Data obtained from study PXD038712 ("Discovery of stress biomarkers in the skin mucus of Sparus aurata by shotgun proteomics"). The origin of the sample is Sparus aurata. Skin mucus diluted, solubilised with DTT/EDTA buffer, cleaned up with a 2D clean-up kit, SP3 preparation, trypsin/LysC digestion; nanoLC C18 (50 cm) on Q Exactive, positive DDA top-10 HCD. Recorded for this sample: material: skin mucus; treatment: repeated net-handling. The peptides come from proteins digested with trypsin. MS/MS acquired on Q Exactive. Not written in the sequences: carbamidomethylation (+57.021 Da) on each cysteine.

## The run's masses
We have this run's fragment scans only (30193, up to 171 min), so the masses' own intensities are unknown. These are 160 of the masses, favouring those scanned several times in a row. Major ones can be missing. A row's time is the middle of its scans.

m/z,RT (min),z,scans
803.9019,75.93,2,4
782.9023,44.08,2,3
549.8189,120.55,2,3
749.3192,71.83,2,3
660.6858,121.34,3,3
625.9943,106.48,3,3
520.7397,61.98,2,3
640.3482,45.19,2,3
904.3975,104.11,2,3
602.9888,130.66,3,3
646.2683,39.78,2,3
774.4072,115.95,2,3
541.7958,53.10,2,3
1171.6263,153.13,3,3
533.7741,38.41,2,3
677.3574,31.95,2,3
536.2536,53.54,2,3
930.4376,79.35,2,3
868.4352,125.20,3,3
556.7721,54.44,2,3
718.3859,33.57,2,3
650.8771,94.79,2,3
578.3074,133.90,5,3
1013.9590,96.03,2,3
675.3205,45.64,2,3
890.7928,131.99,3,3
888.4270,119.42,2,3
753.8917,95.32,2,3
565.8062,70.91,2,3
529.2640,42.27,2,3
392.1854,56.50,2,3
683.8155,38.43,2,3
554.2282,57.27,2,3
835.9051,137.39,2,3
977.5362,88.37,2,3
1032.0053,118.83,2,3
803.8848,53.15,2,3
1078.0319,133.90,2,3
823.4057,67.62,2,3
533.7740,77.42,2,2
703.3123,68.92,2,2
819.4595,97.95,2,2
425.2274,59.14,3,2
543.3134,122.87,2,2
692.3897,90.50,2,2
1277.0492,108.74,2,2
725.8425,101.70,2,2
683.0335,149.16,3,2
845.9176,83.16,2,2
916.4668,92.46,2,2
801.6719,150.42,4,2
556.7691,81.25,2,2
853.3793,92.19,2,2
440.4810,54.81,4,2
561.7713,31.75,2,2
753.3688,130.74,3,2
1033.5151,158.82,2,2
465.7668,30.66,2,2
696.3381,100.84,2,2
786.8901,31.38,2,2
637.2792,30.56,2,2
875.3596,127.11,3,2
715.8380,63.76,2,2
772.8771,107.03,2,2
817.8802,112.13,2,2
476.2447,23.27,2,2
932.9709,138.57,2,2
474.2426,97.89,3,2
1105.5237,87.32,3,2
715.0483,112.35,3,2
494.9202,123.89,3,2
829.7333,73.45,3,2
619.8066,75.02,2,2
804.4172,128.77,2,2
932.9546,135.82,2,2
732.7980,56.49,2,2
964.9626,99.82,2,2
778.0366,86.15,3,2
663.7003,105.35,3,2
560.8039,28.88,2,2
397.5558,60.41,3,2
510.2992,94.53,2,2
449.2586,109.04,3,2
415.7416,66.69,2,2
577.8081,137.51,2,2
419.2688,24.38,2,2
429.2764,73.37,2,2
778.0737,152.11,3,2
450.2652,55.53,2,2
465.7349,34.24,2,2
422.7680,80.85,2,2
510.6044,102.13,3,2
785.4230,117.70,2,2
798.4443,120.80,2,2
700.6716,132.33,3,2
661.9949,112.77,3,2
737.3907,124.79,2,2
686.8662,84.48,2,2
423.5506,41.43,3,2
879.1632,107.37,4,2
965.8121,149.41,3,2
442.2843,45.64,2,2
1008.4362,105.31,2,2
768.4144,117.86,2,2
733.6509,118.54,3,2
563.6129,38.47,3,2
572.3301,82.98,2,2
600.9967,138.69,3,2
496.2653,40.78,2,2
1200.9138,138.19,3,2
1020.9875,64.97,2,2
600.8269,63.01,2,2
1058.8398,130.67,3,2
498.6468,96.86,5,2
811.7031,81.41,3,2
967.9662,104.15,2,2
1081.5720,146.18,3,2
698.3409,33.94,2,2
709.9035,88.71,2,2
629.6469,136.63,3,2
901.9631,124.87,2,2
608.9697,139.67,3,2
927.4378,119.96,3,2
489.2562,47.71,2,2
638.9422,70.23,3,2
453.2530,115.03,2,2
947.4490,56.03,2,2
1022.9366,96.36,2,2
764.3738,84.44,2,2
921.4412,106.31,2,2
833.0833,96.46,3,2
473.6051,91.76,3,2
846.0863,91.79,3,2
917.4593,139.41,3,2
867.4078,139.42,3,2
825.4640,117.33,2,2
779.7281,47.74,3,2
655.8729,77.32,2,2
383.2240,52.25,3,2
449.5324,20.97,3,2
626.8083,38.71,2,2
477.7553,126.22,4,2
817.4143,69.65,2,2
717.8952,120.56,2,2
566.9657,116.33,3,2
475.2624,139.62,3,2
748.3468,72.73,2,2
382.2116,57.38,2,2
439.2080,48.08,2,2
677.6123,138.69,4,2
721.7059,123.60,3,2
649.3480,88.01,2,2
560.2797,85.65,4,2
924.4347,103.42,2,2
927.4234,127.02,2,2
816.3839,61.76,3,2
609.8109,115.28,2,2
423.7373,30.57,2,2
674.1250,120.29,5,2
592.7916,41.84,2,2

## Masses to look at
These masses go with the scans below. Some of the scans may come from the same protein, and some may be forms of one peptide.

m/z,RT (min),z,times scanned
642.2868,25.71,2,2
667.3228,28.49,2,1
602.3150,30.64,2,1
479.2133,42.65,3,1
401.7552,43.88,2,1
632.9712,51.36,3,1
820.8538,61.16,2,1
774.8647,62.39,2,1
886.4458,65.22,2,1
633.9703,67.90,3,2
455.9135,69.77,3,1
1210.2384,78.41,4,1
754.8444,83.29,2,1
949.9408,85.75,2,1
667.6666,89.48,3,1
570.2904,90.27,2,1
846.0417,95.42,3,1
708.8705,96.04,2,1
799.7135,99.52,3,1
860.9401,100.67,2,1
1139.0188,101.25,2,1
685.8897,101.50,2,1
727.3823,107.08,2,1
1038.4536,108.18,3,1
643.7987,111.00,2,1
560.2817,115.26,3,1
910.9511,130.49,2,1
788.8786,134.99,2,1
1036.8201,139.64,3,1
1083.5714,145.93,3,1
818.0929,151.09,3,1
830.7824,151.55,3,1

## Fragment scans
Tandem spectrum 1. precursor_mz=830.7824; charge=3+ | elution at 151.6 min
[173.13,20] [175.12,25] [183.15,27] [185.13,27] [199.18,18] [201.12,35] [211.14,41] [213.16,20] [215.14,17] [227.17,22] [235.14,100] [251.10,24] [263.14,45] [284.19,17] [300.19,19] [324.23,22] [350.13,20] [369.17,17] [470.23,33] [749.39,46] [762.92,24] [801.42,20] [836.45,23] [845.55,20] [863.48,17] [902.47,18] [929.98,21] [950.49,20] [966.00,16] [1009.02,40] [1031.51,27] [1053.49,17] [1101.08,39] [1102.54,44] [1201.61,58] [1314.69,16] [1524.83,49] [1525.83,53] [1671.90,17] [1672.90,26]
Peak assignments: 470.23 (y4), 801.42 (y7), 902.47 (y8), 1031.51 (y9), 1102.54 (y10), 1201.61 (y11), 1314.69 (y12), 1524.83 (y14), 762.92 (y14 2+), 1671.90 (y15), 836.45 (y15 2+), 263.14 (b2), 235.14 (a2), 173.13 (internal SL-CO), 183.15 (internal PL-CO), 185.13 (internal AL), 199.18 (internal LI-CO), 201.12 (internal SL), 211.14 (internal PL), 213.16 (internal LV), 227.17 (internal LI), 284.19 (internal IVA), 300.19 (internal SLV), 324.23 (internal PLI), 350.13 (internal YAD), 1525.83 (y14 iso1), 1672.90 (y15 iso1)
Call: VYADASLVFPLIVAETFALHADK (probable, 90%)

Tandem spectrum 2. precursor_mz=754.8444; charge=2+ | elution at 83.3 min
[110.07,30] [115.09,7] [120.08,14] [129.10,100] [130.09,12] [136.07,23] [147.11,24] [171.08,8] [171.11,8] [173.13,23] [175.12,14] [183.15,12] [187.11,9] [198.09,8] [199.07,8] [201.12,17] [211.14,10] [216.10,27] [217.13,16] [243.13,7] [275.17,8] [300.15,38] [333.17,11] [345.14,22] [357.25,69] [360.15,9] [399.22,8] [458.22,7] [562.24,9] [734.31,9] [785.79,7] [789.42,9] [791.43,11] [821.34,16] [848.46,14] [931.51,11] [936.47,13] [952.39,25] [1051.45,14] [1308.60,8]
Peak assignments: 147.11 (y1), 734.31 (y6), 821.34 (y7), 952.39 (y8), 1051.45 (y9), 216.10 (b2), 345.14 (b3), 458.22 (b4), 129.10 (y1-H2O), 130.09 (y1-NH3), 198.09 (b2-H2O), 199.07 (b2-NH3)
Call: TNELVMSLDDDEK (secure, 99%)

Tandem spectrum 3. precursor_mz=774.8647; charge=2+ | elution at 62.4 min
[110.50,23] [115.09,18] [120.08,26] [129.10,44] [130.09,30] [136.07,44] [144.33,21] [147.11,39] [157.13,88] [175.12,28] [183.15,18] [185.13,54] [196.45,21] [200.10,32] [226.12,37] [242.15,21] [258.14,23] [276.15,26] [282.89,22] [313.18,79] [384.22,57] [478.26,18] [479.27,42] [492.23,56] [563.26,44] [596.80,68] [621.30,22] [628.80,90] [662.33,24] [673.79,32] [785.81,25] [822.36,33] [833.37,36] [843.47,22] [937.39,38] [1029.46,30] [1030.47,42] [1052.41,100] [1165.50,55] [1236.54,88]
Peak assignments: 147.11 (y1), 276.15 (y2), 492.23 (y4), 563.26 (y5), 662.33 (y6), 822.36 (y7), 937.39 (y8), 1052.41 (y9), 1165.50 (y10), 1236.54 (y11), 185.13 (b2), 313.18 (b3), 384.22 (b4), 129.10 (y1-H2O), 130.09 (y1-NH3), 258.14 (y2-H2O), 673.79 (y12-H2O 2+), 157.13 (a2), 200.10 (internal QA), 242.15 (internal LQ)
Call: ALQALDDCVASEEK (secure, 99%)

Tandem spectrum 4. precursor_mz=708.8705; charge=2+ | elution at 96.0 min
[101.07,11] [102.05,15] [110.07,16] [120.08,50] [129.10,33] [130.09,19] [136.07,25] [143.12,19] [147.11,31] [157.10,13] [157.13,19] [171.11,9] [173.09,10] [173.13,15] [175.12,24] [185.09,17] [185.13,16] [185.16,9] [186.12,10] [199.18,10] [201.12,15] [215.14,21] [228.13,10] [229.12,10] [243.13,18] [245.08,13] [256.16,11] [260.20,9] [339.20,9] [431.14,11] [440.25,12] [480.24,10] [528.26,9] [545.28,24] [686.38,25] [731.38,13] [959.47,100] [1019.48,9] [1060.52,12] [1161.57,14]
Peak assignments: 175.12 (y1), 545.28 (y4), 731.38 (y6), 959.47 (y8), 480.24 (y8 2+), 1060.52 (y9), 1161.57 (y10), 256.16 (b3), 528.26 (y4-NH3), 339.20 (b4-H2O), 440.25 (b5-H2O)
Call: AALTTPMSVPCLR (secure, 99%)

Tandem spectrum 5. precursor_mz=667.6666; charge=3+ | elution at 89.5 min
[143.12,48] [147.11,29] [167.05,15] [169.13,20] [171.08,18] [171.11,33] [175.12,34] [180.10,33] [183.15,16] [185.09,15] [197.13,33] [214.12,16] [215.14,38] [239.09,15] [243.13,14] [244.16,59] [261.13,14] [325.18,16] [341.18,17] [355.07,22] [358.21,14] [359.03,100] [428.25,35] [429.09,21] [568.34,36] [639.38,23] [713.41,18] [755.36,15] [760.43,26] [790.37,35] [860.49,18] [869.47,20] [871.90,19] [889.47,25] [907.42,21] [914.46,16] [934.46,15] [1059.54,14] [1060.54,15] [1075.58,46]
Peak assignments: 147.11 (y1), 934.46 (y16-H2O 2+)
Call: DTLHEKFPDATEDELLK (uncertain, 60%)

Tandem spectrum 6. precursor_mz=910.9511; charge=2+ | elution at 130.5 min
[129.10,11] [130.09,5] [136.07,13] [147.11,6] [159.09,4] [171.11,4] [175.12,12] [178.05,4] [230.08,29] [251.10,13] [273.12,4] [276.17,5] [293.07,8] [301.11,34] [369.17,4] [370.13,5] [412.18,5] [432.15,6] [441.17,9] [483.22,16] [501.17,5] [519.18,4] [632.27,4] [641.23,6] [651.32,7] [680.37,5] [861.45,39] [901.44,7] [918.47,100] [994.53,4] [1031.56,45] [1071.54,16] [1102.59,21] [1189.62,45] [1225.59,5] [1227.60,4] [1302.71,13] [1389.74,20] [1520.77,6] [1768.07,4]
Peak assignments: 175.12 (y1), 276.17 (y2), 651.32 (y5), 861.45 (y7), 918.47 (y8), 1031.56 (y9), 1102.59 (y10), 1189.62 (y11), 1302.71 (y12), 1389.74 (y13), 1520.77 (y14), 230.08 (b2), 301.11 (b3), 432.15 (b4), 519.18 (b5), 632.27 (b6), 901.44 (y8-NH3), 501.17 (b5-H2O), 273.12 (a3), 171.11 (internal IG)
Call: DNAMSLSAIGPINNFTR (secure, 99%)

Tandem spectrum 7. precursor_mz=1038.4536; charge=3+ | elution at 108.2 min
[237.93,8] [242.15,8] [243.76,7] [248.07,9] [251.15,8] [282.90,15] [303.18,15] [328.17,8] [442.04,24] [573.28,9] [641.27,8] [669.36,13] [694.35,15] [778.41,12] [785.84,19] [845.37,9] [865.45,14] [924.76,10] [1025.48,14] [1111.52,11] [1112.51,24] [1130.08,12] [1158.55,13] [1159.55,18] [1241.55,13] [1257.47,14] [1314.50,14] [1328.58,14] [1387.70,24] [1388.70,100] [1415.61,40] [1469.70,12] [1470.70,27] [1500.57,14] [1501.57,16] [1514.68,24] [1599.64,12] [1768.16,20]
Peak assignments: 303.18 (y3), 778.41 (y7), 865.45 (y8), 1025.48 (y9), 1112.51 (y10), 1241.55 (y11), 1328.58 (y12), 1415.61 (y13), 1514.68 (y14), 251.15 (b2), 1257.47 (b12), 1314.50 (b13), 1500.57 (b14), 1599.64 (b15), 242.15 (internal IGA), 1501.57 (b14 iso1)
Call: LHSSGDGEEDTEGWVVSSESCSFQSIGAR (probable, 90%)

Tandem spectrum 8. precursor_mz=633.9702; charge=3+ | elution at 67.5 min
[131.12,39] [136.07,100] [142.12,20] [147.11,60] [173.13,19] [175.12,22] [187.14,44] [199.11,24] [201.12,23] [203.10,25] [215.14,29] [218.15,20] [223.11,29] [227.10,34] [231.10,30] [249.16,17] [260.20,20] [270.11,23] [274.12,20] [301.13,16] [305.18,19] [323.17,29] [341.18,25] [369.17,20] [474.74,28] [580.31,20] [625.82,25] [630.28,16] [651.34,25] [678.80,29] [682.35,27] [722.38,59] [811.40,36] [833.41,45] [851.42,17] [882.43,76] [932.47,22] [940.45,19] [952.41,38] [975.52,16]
Peak assignments: 147.11 (y1), 218.15 (y2), 305.18 (y3), 580.31 (y5), 651.34 (y6), 722.38 (y7), 851.42 (y8), 474.74 (y9 2+), 952.41 (b8), 201.12 (y2-NH3), 833.41 (y8-H2O), 249.16 (a2), 369.17 (internal PEAA), 136.07 (Y immonium)
Call: YLYHSSSNPEAAFQSAK (secure, 99%)

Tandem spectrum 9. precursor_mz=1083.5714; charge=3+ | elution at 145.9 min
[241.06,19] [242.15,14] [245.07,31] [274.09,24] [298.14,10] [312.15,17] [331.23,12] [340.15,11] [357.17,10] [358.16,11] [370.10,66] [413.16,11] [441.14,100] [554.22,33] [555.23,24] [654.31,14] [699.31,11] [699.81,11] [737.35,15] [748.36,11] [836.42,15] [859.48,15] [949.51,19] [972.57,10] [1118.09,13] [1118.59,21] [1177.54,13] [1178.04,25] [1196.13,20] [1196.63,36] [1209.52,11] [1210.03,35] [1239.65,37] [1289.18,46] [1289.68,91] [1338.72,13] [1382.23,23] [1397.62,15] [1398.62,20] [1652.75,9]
Peak assignments: 331.23 (y3), 859.48 (y8), 972.57 (y9), 1118.09 (y19 2+), 1196.13 (y21 2+), 1239.65 (y22 2+), 1289.18 (y23 2+), 1338.72 (y24 2+), 1382.23 (y25 2+), 245.07 (b2), 358.16 (b3), 340.15 (b3-H2O), 555.23 (b5-H2O), 654.31 (b6-H2O), 357.17 (internal DIQ), 1118.59 (y19 2+ iso1), 1196.63 (y21 2+ iso1), 1289.68 (y23 2+ iso1)
Call: EDIQSVVSGVTTAYNREQLWLANETLIAK (probable, 90%)

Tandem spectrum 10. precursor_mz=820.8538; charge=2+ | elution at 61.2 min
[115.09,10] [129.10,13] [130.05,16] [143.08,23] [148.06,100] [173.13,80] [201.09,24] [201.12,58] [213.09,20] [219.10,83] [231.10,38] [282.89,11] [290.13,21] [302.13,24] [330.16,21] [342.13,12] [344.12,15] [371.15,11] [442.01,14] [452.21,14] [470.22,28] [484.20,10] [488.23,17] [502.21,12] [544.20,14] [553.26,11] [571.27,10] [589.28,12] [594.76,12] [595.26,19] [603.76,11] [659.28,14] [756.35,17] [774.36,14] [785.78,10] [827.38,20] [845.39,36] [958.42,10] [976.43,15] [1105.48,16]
Peak assignments: 148.06 (y1), 219.10 (y2), 290.13 (y3), 201.12 (b2), 330.16 (b3), 488.23 (b5), 589.28 (b6), 774.36 (b8), 845.39 (b9), 130.05 (y1-H2O), 201.09 (y2-H2O), 502.21 (y5-H2O), 470.22 (b5-H2O), 571.27 (b6-H2O), 756.35 (b8-H2O), 827.38 (b9-H2O), 173.13 (a2), 115.09 (internal AA-CO), 143.08 (internal AA), 213.09 (internal ET-H2O), 231.10 (internal ET), 302.13 (internal TEA)
Call: TVESATGQAM[+15.9949]ETEAAE (secure, 99%)

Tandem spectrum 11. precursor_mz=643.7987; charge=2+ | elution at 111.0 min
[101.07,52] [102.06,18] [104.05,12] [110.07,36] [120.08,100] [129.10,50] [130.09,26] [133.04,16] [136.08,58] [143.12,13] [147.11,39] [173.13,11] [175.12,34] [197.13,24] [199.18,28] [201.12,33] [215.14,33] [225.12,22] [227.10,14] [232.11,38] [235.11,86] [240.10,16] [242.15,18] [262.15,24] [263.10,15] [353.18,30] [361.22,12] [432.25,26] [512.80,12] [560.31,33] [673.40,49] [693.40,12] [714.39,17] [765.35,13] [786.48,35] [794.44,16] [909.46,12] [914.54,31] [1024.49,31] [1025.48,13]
Peak assignments: 175.12 (y1), 693.40 (y5), 794.44 (y6), 909.46 (y7), 1024.49 (y8), 263.10 (b2), 235.11 (a2), 102.06 (E immonium), 120.08 (F immonium), 136.08 (Y immonium)
Call: DFDDTYELIR (secure, 99%)
Probably mixed in: ELQQLLQAVSR, charge 2, m/z 642.87; its peaks: 262.15 (y2), 361.22 (y3), 432.25 (y4), 560.31 (y5), 673.40 (y6), 786.48 (y7), 914.54 (y8)

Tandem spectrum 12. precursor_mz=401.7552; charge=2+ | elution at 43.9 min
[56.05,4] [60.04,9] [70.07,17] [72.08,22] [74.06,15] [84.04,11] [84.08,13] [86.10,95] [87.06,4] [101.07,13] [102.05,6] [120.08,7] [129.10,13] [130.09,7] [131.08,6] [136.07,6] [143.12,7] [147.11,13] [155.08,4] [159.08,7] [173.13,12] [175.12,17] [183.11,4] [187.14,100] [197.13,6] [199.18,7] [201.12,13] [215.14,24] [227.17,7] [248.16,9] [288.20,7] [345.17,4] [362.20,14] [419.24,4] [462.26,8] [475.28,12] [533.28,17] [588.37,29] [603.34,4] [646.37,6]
Peak assignments: 147.11 (y1), 248.16 (y2), 362.20 (y3), 475.28 (y4), 588.37 (y5), 215.14 (b2), 129.10 (y1-H2O), 130.09 (y1-NH3), 345.17 (y3-NH3), 197.13 (b2-H2O), 74.06 (a1), 187.14 (a2), 199.18 (internal LL-CO), 227.17 (internal LL), 84.08 (K-NH3 immonium), 86.10 (L/I immonium), 87.06 (N immonium)
Call: TLLLNTK (secure, 98%)

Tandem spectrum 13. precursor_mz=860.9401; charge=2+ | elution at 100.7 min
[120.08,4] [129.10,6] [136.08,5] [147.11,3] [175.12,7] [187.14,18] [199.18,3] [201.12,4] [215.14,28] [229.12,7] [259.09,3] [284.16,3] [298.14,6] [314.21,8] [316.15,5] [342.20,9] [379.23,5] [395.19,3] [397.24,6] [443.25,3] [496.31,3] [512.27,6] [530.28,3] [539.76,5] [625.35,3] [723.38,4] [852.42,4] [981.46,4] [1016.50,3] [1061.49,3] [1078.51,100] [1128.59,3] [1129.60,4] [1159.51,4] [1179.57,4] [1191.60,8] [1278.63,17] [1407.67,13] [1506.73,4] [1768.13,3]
Peak assignments: 175.12 (y1), 723.38 (y6), 852.42 (y7), 981.46 (y8), 1078.51 (y9), 539.76 (y9 2+), 1191.60 (y10), 1278.63 (y11), 1407.67 (y12), 1506.73 (y13), 215.14 (b2), 314.21 (b3), 443.25 (b4), 530.28 (b5), 1061.49 (y9-NH3), 512.27 (b5-H2O), 625.35 (b6-H2O), 187.14 (a2), 201.12 (internal SL), 229.12 (internal VE), 259.09 (internal EE), 298.14 (internal VES-H2O), 316.15 (internal VES), 342.20 (internal LVE), 136.08 (Y immonium)
Call: TLVESLPEENYASLR (secure, 99%)

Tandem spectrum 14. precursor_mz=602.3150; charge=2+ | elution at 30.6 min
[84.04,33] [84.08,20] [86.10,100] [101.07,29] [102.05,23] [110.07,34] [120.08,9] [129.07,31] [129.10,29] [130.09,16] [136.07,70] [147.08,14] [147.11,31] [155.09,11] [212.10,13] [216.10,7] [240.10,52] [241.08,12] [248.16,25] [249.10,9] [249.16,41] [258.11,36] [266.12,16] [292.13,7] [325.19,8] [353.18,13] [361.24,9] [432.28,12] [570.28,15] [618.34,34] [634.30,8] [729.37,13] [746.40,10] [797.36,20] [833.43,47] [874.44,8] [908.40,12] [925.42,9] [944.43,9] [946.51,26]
Peak assignments: 147.11 (y1), 248.16 (y2), 361.24 (y3), 432.28 (y4), 618.34 (y6), 746.40 (y7), 833.43 (y8), 946.51 (y9), 258.11 (b2), 129.10 (y1-H2O), 130.09 (y1-NH3), 729.37 (y7-NH3), 240.10 (b2-H2O), 241.08 (b2-NH3), 353.18 (b3-H2O), 102.05 (a1), 216.10 (internal SQ), 84.04 (E-H2O immonium), 84.08 (K-NH3 immonium), 86.10 (L/I immonium), 101.07 (Q immonium)
Call: EQLSQGEALTK (secure, 99%)

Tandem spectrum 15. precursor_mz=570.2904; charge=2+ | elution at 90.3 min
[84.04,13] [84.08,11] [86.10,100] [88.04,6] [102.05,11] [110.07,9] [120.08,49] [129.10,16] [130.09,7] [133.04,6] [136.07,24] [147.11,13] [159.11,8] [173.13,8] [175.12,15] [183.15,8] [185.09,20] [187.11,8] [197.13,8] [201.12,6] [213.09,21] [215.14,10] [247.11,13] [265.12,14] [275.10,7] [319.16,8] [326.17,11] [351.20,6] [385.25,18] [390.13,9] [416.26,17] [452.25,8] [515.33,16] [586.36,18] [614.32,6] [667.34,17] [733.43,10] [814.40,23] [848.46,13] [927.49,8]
Peak assignments: 147.11 (y1), 351.20 (y3), 452.25 (y4), 667.34 (y6), 814.40 (y7), 927.49 (y8), 213.09 (b2), 326.17 (b3), 129.10 (y1-H2O), 130.09 (y1-NH3), 88.04 (a1), 185.09 (a2), 84.04 (Q-NH3 immonium), 84.08 (K-NH3 immonium), 86.10 (L/I immonium), 120.08 (F immonium)
Call: DPLFSQTGFK (secure, 99%)
Probably mixed in: EYDFAVAVAR, charge 2, m/z 570.79; its peaks: 175.12 (y1), 416.26 (y4), 515.33 (y5), 586.36 (y6), 733.43 (y7), 848.46 (y8)

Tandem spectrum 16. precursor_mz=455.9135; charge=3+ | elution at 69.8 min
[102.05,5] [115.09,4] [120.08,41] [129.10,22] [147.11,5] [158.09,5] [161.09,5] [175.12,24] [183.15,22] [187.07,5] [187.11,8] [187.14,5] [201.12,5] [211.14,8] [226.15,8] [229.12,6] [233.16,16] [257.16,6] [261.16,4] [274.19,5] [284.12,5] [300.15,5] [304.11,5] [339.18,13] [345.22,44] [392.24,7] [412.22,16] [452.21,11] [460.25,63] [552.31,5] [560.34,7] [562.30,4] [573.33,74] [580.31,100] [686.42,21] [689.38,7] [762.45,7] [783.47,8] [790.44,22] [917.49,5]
Peak assignments: 147.11 (y1), 560.34 (y5), 689.38 (y6), 917.49 (y8), 261.16 (b2), 129.10 (y1-H2O), 233.16 (a2), 102.05 (E immonium), 120.08 (F immonium)
Call: FLTSDIEGDIKK (probable, 90%)
Probably mixed in: KPEGPAPIIDAVR, charge 3, m/z 454.93; its peaks: 175.12 (y1), 226.15 (b2), 274.19 (y2), 345.22 (y3), 412.22 (b4), 460.25 (y4), 573.33 (y5), 580.31 (b6), 686.42 (y6), 783.47 (y7), 790.44 (b8)

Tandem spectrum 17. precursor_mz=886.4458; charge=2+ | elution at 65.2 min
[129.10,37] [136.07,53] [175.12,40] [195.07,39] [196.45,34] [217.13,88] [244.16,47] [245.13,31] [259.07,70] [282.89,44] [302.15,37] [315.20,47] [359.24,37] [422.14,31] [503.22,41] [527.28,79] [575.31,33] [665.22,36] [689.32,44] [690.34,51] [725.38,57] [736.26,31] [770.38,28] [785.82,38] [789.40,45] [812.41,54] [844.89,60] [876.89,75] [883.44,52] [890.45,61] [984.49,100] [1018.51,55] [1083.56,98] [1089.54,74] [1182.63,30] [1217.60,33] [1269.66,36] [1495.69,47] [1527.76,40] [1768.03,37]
Peak assignments: no ion series assigned
Call: none found

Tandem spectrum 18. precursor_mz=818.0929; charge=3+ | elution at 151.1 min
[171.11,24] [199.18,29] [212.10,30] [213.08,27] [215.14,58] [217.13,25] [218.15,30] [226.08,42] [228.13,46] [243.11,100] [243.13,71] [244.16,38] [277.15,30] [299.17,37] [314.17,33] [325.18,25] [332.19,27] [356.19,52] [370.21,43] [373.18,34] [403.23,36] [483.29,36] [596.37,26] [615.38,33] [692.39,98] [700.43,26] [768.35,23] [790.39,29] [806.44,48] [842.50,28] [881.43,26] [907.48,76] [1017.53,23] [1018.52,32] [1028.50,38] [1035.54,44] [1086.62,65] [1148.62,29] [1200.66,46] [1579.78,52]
Peak assignments: 218.15 (y2), 692.39 (y6), 806.44 (y7), 907.48 (y8), 1035.54 (y9), 1148.62 (y10), 243.13 (b2), 314.17 (b3), 768.35 (b6), 881.43 (b7), 1028.50 (b8), 1017.53 (y9-H2O), 1018.52 (y9-NH3), 215.14 (a2)
Call: LEAYQYLFYLLQTNPTYLAK (probable, 90%)
Probably mixed in: INAALINPTMLVNPFQVLVAANK, charge 3, m/z 817.80; its peaks: 228.13 (b2), 299.17 (b3), 332.19 (y3), 370.21 (b4), 403.23 (y4), 483.29 (b5), 596.37 (b6), 615.38 (y6), 842.50 (y8), 1086.62 (y10), 1200.66 (y11)

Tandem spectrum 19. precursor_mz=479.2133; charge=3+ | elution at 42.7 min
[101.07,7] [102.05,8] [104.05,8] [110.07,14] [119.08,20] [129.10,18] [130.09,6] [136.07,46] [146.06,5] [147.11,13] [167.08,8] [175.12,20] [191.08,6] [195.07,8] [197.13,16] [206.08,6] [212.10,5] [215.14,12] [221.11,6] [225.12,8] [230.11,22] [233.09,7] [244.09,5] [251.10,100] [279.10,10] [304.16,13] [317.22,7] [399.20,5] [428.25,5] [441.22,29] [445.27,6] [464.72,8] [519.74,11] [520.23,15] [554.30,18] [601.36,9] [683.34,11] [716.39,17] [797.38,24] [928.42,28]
Peak assignments: 175.12 (y1), 304.16 (y2), 441.22 (y3), 221.11 (y3 2+), 554.30 (y4), 683.34 (y5), 797.38 (y6), 399.20 (y6 2+), 928.42 (y7), 464.72 (y7 2+), 279.10 (b2), 519.74 (y8-H2O 2+), 520.23 (y8-NH3 2+), 251.10 (a2), 212.10 (internal TQ-H2O), 230.11 (internal TQ), 244.09 (internal NE), 101.07 (Q immonium), 102.05 (E immonium), 104.05 (M immonium), 110.07 (H immonium), 136.07 (Y immonium)
Call: DYTQMNELHER (secure, 99%)

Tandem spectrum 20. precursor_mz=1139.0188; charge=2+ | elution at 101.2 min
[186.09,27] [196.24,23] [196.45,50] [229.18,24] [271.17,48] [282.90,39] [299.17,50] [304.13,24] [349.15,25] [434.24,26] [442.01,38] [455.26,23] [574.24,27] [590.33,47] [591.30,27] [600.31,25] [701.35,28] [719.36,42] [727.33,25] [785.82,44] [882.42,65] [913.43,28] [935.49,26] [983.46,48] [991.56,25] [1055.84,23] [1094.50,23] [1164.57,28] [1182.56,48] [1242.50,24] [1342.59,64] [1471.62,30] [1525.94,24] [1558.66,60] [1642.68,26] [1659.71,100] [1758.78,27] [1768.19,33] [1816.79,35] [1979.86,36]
Peak assignments: 591.30 (y5), 719.36 (y6), 882.42 (y7), 983.46 (y8), 1182.56 (y10), 1342.59 (y11), 1471.62 (y12), 1659.71 (y14), 1758.78 (y15), 186.09 (b3), 299.17 (b4), 1558.66 (b15), 1094.50 (y9-NH3), 1642.68 (y14-NH3), 600.31 (b7-H2O), 271.17 (a4)
Call: GAGLYGVTSECAQTYQDDLTK (secure, 99%)

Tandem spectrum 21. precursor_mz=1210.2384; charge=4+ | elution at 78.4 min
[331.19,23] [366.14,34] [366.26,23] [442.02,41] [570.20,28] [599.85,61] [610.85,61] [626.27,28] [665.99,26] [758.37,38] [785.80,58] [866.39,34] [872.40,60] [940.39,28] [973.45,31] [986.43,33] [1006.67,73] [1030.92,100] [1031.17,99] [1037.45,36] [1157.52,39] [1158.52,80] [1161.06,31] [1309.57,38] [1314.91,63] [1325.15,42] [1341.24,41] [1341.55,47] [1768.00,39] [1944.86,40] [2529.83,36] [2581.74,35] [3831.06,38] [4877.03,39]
Peak assignments: no ion series assigned
Call: no peptide assigned

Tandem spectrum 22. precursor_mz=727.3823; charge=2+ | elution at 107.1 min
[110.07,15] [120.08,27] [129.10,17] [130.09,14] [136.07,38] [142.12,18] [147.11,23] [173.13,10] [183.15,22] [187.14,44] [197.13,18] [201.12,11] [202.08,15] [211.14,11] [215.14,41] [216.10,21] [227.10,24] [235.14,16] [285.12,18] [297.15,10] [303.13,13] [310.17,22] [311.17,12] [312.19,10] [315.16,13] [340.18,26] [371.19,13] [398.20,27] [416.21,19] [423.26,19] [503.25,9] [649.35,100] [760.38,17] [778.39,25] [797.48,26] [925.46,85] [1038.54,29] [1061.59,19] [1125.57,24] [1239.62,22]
Peak assignments: 147.11 (y1), 310.17 (y2), 423.26 (y3), 649.35 (y5), 778.39 (y6), 925.46 (y7), 1038.54 (y8), 1125.57 (y9), 1239.62 (y10), 215.14 (b2), 416.21 (b4), 129.10 (y1-H2O), 130.09 (y1-NH3), 760.38 (y6-H2O), 197.13 (b2-H2O), 311.17 (b3-H2O), 398.20 (b4-H2O), 187.14 (a2), 173.13 (internal SL-CO), 201.12 (internal SL), 202.08 (internal NS), 216.10 (internal TN), 227.10 (internal EP), 285.12 (internal TNS-H2O), 297.15 (internal NSL-H2O), 303.13 (internal TNS), 315.16 (internal NSL), 340.18 (internal PEL), 503.25 (internal PELY), 120.08 (F immonium), 136.07 (Y immonium)
Call: ITNSLFEPELYK (secure, 99%)

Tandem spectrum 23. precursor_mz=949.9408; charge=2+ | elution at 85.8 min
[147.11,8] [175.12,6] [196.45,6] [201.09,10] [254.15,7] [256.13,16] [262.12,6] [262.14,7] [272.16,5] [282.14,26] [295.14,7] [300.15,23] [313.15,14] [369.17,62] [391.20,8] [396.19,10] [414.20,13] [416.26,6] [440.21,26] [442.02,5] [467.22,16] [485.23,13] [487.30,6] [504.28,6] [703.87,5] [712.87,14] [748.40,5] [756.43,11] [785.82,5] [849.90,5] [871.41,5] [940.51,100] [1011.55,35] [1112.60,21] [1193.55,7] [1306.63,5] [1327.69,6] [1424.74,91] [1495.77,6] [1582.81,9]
Peak assignments: 147.11 (y1), 262.14 (y2), 1193.55 (y10), 1306.63 (y11), 849.90 (y14 2+), 201.09 (b2), 467.22 (y8-NH3 2+)
Call: EAFNMIDQNRDGFVDK (probable, 90%)

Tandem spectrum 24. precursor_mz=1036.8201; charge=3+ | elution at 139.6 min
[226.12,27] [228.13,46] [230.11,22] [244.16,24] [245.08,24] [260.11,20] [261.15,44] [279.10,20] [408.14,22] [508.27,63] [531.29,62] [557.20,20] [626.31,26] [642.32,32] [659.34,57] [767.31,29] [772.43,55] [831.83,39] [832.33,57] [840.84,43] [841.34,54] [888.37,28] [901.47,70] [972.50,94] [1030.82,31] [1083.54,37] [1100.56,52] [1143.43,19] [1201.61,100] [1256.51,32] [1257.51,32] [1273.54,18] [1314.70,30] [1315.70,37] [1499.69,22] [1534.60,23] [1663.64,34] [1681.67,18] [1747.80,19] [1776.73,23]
Peak assignments: 261.15 (y2), 531.29 (y5), 659.34 (y6), 772.43 (y7), 901.47 (y8), 972.50 (y9), 1100.56 (y10), 1201.61 (y11), 1314.70 (y12), 260.11 (b2), 841.34 (b14 2+), 642.32 (y6-NH3), 1083.54 (y10-NH3), 557.20 (b5-H2O), 1143.43 (b10-H2O), 1256.51 (b11-H2O), 1534.60 (b13-H2O), 1663.64 (b14-H2O), 1776.73 (b15-H2O), 1030.82 (prec-H2O 3+), 230.11 (internal TQ), 245.08 (internal EN[+0.9840]), 279.10 (internal YD), 408.14 (internal YDE), 1257.51 (b11-H2O iso1), 1315.70 (y12 iso1)
Call: QMEN[+0.9840]ADAERDIYDELLTQAEIQGNVNK (uncertain, 50%) / QMENADAERDIYDELLTQAEIQGNVNK as its M+1 isotope (outside chance, 30%)

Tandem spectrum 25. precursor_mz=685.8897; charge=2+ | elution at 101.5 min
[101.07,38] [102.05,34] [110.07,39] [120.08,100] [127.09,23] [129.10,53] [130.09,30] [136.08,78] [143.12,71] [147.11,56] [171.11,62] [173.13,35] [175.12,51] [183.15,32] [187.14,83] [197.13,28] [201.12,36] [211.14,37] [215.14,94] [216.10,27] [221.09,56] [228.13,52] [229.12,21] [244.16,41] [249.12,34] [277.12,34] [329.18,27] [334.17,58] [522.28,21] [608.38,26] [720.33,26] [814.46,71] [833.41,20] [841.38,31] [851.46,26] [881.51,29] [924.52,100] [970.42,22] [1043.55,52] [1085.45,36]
Peak assignments: no ion series assigned
Call: no confident match

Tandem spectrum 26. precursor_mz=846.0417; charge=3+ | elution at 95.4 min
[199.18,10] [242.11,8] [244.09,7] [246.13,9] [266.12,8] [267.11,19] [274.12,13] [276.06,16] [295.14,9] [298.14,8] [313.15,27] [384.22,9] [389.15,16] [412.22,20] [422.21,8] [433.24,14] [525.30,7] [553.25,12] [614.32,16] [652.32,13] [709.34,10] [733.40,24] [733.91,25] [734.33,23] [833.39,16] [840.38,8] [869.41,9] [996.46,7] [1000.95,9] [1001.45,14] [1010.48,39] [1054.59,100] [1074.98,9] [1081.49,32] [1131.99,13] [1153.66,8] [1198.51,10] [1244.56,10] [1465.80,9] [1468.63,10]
Peak assignments: 433.24 (y4), 869.41 (y7), 1081.49 (y9), 1244.56 (y10), 1468.63 (y12), 1000.95 (y18 2+), 1131.99 (y20 2+), 274.12 (b2), 389.15 (b3), 246.13 (a2), 1001.45 (y18 2+ iso1)
Call: LCDFGSSTTVSHYPDYSWSAQK (probable, 90%)

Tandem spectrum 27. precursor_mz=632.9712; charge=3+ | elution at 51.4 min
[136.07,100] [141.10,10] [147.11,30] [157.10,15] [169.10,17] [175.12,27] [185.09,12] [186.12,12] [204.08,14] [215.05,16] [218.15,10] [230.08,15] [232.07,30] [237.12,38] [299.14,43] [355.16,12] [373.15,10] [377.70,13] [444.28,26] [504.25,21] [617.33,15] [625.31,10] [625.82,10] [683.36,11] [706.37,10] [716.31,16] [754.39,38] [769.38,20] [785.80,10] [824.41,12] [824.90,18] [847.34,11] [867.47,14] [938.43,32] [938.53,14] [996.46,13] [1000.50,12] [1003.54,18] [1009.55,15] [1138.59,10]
Peak assignments: 175.12 (y1), 504.25 (y4), 617.33 (y5), 754.39 (y6), 377.70 (y6 2+), 867.47 (y7), 1009.55 (y9), 1138.59 (y10), 683.36 (y12 2+), 769.38 (y14 2+), 232.07 (b2), 625.31 (y11-NH3 2+), 824.41 (y15-H2O 2+), 824.90 (y15-NH3 2+), 204.08 (a2), 625.82 (y11-NH3 2+ iso1)
Call: ACQGDVQEAAIHISNQR (secure, 99%)

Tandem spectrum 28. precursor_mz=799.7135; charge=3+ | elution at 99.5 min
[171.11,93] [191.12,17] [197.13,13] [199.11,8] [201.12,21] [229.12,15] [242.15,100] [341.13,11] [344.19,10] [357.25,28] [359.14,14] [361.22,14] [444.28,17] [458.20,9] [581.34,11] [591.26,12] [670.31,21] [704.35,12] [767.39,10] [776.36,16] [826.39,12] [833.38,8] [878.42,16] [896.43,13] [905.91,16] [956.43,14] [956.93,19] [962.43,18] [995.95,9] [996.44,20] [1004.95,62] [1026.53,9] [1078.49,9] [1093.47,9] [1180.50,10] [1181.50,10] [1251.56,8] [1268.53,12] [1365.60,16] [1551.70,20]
Peak assignments: 357.25 (y3), 444.28 (y4), 581.34 (y5), 878.42 (y7), 1251.56 (y10), 1365.60 (y11), 1551.70 (y13), 776.36 (y13 2+), 905.91 (y15 2+), 956.43 (y16 2+), 1004.95 (y17 2+), 1078.49 (y18 2+), 171.11 (b2), 242.15 (b3), 995.95 (y17-H2O 2+), 996.44 (y17-NH3 2+), 199.11 (internal PT), 341.13 (internal PTC-H2O), 359.14 (internal PTC), 458.20 (internal PTCV), 956.93 (y16 2+ iso1)
Call: GIAFPTCVSVNNCVCHHSPLK (secure, 99%)

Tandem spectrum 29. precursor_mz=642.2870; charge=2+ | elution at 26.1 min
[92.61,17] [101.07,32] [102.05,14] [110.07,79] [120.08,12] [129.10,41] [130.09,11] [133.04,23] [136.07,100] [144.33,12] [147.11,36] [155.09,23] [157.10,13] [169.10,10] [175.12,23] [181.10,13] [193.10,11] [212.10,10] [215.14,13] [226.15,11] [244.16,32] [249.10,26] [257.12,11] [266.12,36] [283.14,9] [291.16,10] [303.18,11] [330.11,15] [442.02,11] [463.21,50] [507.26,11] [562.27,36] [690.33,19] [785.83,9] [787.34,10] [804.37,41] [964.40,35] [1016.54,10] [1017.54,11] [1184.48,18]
Peak assignments: 175.12 (y1), 303.18 (y2), 463.21 (y3), 562.27 (y4), 690.33 (y5), 804.37 (y6), 964.40 (y7), 1184.48 (y9), 157.10 (b2), 787.34 (y6-NH3), 129.10 (a2), 101.07 (Q immonium), 133.04 (C(cam) immonium), 136.07 (Y immonium)
Call: VGYCNQVCQR (secure, 99%)

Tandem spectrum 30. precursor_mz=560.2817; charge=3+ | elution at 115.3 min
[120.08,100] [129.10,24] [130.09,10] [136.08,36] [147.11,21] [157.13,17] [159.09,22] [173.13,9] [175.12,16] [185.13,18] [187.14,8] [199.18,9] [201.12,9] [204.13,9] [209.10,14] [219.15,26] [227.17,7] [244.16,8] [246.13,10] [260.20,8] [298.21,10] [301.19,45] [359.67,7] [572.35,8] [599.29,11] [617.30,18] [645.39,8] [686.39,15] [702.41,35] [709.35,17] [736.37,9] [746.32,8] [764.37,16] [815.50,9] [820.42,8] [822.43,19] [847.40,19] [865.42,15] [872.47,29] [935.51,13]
Peak assignments: 147.11 (y1), 204.13 (y2), 301.19 (y3), 820.42 (y8), 746.32 (b6), 129.10 (y1-H2O), 130.09 (y1-NH3), 246.13 (a2), 120.08 (F immonium), 136.08 (Y immonium)
Call: CLAHTYLGDFSLPGK (probable, 90%)
Probably mixed in: DRPFTFTLGTGQVIK, charge 3, m/z 560.64; its peaks: 260.20 (y2), 617.30 (b5), 645.39 (y6), 702.41 (y7), 764.37 (b6), 815.50 (y8), 865.42 (b7)

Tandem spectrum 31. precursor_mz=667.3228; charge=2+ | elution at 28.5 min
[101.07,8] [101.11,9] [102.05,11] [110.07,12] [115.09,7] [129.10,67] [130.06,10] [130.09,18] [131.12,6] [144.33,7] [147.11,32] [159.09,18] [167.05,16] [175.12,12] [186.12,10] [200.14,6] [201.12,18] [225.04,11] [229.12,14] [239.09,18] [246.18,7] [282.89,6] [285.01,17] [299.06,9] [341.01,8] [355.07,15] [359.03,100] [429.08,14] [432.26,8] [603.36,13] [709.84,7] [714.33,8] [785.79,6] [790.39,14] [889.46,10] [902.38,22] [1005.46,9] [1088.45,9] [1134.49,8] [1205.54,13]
Peak assignments: 147.11 (y1), 246.18 (y2), 432.26 (y3), 1005.46 (y9), 1134.49 (y10), 1205.54 (y11), 200.14 (b2), 902.38 (b9), 1088.45 (b10), 129.10 (y1-H2O), 130.09 (y1-NH3), 101.11 (a1), 102.05 (E immonium), 159.09 (W immonium)
Call: KAEGENGSEWVK (secure, 99%)

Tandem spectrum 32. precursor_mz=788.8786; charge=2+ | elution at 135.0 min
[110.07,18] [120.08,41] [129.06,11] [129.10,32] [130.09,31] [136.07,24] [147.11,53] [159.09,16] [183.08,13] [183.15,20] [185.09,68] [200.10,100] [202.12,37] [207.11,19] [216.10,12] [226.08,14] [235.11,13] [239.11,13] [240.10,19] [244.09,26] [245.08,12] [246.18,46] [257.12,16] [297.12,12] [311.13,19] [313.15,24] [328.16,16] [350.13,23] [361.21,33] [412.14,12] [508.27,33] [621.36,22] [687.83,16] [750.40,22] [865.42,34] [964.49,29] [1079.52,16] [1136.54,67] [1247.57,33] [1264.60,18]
Peak assignments: 147.11 (y1), 246.18 (y2), 361.21 (y3), 508.27 (y4), 621.36 (y5), 750.40 (y6), 865.42 (y7), 964.49 (y8), 1079.52 (y9), 1136.54 (y10), 1264.60 (y11), 185.09 (b2), 313.15 (b3), 129.10 (y1-H2O), 130.09 (y1-NH3), 1247.57 (y11-NH3), 687.83 (y12-H2O 2+), 200.10 (internal AQ), 245.08 (internal DE), 257.12 (internal QQ), 328.16 (internal AQQ), 120.08 (F immonium)
Call: [+42.0106]-AAQQGDVDELFDVK (secure, 99%)

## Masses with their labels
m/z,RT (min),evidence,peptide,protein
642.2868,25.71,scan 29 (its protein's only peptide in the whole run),VGYCNQVCQR,USP19 (rests on one peptide)
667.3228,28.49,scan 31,KAEGENGSEWVK,IQGAP1
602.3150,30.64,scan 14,EQLSQGEALTK,IQGAP1
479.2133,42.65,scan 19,DYTQMNELHER,GPX1
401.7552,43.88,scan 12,TLLLNTK,IQGAP1
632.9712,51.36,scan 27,ACQGDVQEAAIHISNQR,nub1
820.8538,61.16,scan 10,TVESATGQAM[+15.9949]ETEAAE,pa2g4b
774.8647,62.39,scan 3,ALQALDDCVASEEK,SYNE3
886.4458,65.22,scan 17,unassigned,-
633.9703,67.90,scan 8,YLYHSSSNPEAAFQSAK,NUP205
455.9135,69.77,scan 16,FLTSDIEGDIKK,GPX1
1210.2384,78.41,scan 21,unassigned,-
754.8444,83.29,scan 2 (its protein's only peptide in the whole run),TNELVMSLDDDEK,c9h2orf76 (rests on one peptide)
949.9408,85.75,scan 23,EAFNMIDQNRDGFVDK,myl12.1
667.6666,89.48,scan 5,DTLHEKFPDATEDELLK (uncertain),"IQGAP1, if the peptide is right"
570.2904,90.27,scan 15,DPLFSQTGFK,cyldl
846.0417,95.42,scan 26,LCDFGSSTTVSHYPDYSWSAQK,GAK
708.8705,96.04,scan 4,AALTTPMSVPCLR,NUP188
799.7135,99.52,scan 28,GIAFPTCVSVNNCVCHHSPLK,pa2g4b
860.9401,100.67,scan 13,TLVESLPEENYASLR,ARHGAP1
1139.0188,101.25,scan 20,GAGLYGVTSECAQTYQDDLTK,IQGAP1
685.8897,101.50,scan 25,unassigned,-
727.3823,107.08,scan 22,ITNSLFEPELYK,pa2g4b
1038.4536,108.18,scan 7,LHSSGDGEEDTEGWVVSSESCSFQSIGAR,PPAT
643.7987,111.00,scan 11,DFDDTYELIR,SYNE3
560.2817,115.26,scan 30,CLAHTYLGDFSLPGK,DHPS
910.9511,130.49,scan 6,DNAMSLSAIGPINNFTR,ARHGAP1
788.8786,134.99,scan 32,[+42.0106]-AAQQGDVDELFDVK,COPE
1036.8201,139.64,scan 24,QMEN[+0.9840]ADAERDIYDELLTQAEIQGNVNK (uncertain),"IQGAP1, if the peptide is right"
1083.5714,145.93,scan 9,EDIQSVVSGVTTAYNREQLWLANETLIAK,IQGAP1
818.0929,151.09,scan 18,LEAYQYLFYLLQTNPTYLAK,IQGAP1
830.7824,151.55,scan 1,VYADASLVFPLIVAETFALHADK,DHPS

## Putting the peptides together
- Scans 1 and 30: 2 peptides of deoxyhypusine synthase (DHPS, A0A671WRM8). These scans cover residues 148-162 and 345-367 of its 375 residues.
- Scans 3 and 11: 2 peptides of Spectrin repeat containing, nuclear envelope family member 3 (SYNE3, A0A671XAG0). These scans cover residues 259-272 and 554-563 of its 1033 residues.
- Scans 6 and 13: 2 peptides of Rho GTPase activating protein 1 (ARHGAP1, A0A671YF48). These scans cover residues 352-366 and 402-418 of its 429 residues.
- Scans 9, 12, 14, 18, 20 and 31: 6 peptides of IQ motif containing GTPase activating protein 1 (IQGAP1, A0A671W1W4). These scans cover residues 355-365, 647-667, 673-684, 720-748, 966-985 and 1380-1386 of its 1653 residues. Scans 5 and 24 may belong here too.
- Scans 10, 22 and 28: 3 peptides of Proliferation-associated 2G4, b (pa2g4b, A0A671VN43). These scans cover residues 73-93, 333-344 and 377-392 of its 392 residues.
- Scans 16 and 19: 2 peptides of Glutathione peroxidase 1-like (GPX1, A0ACD6B6X8). These scans cover residues 42-52 and 170-181 of its 187 residues.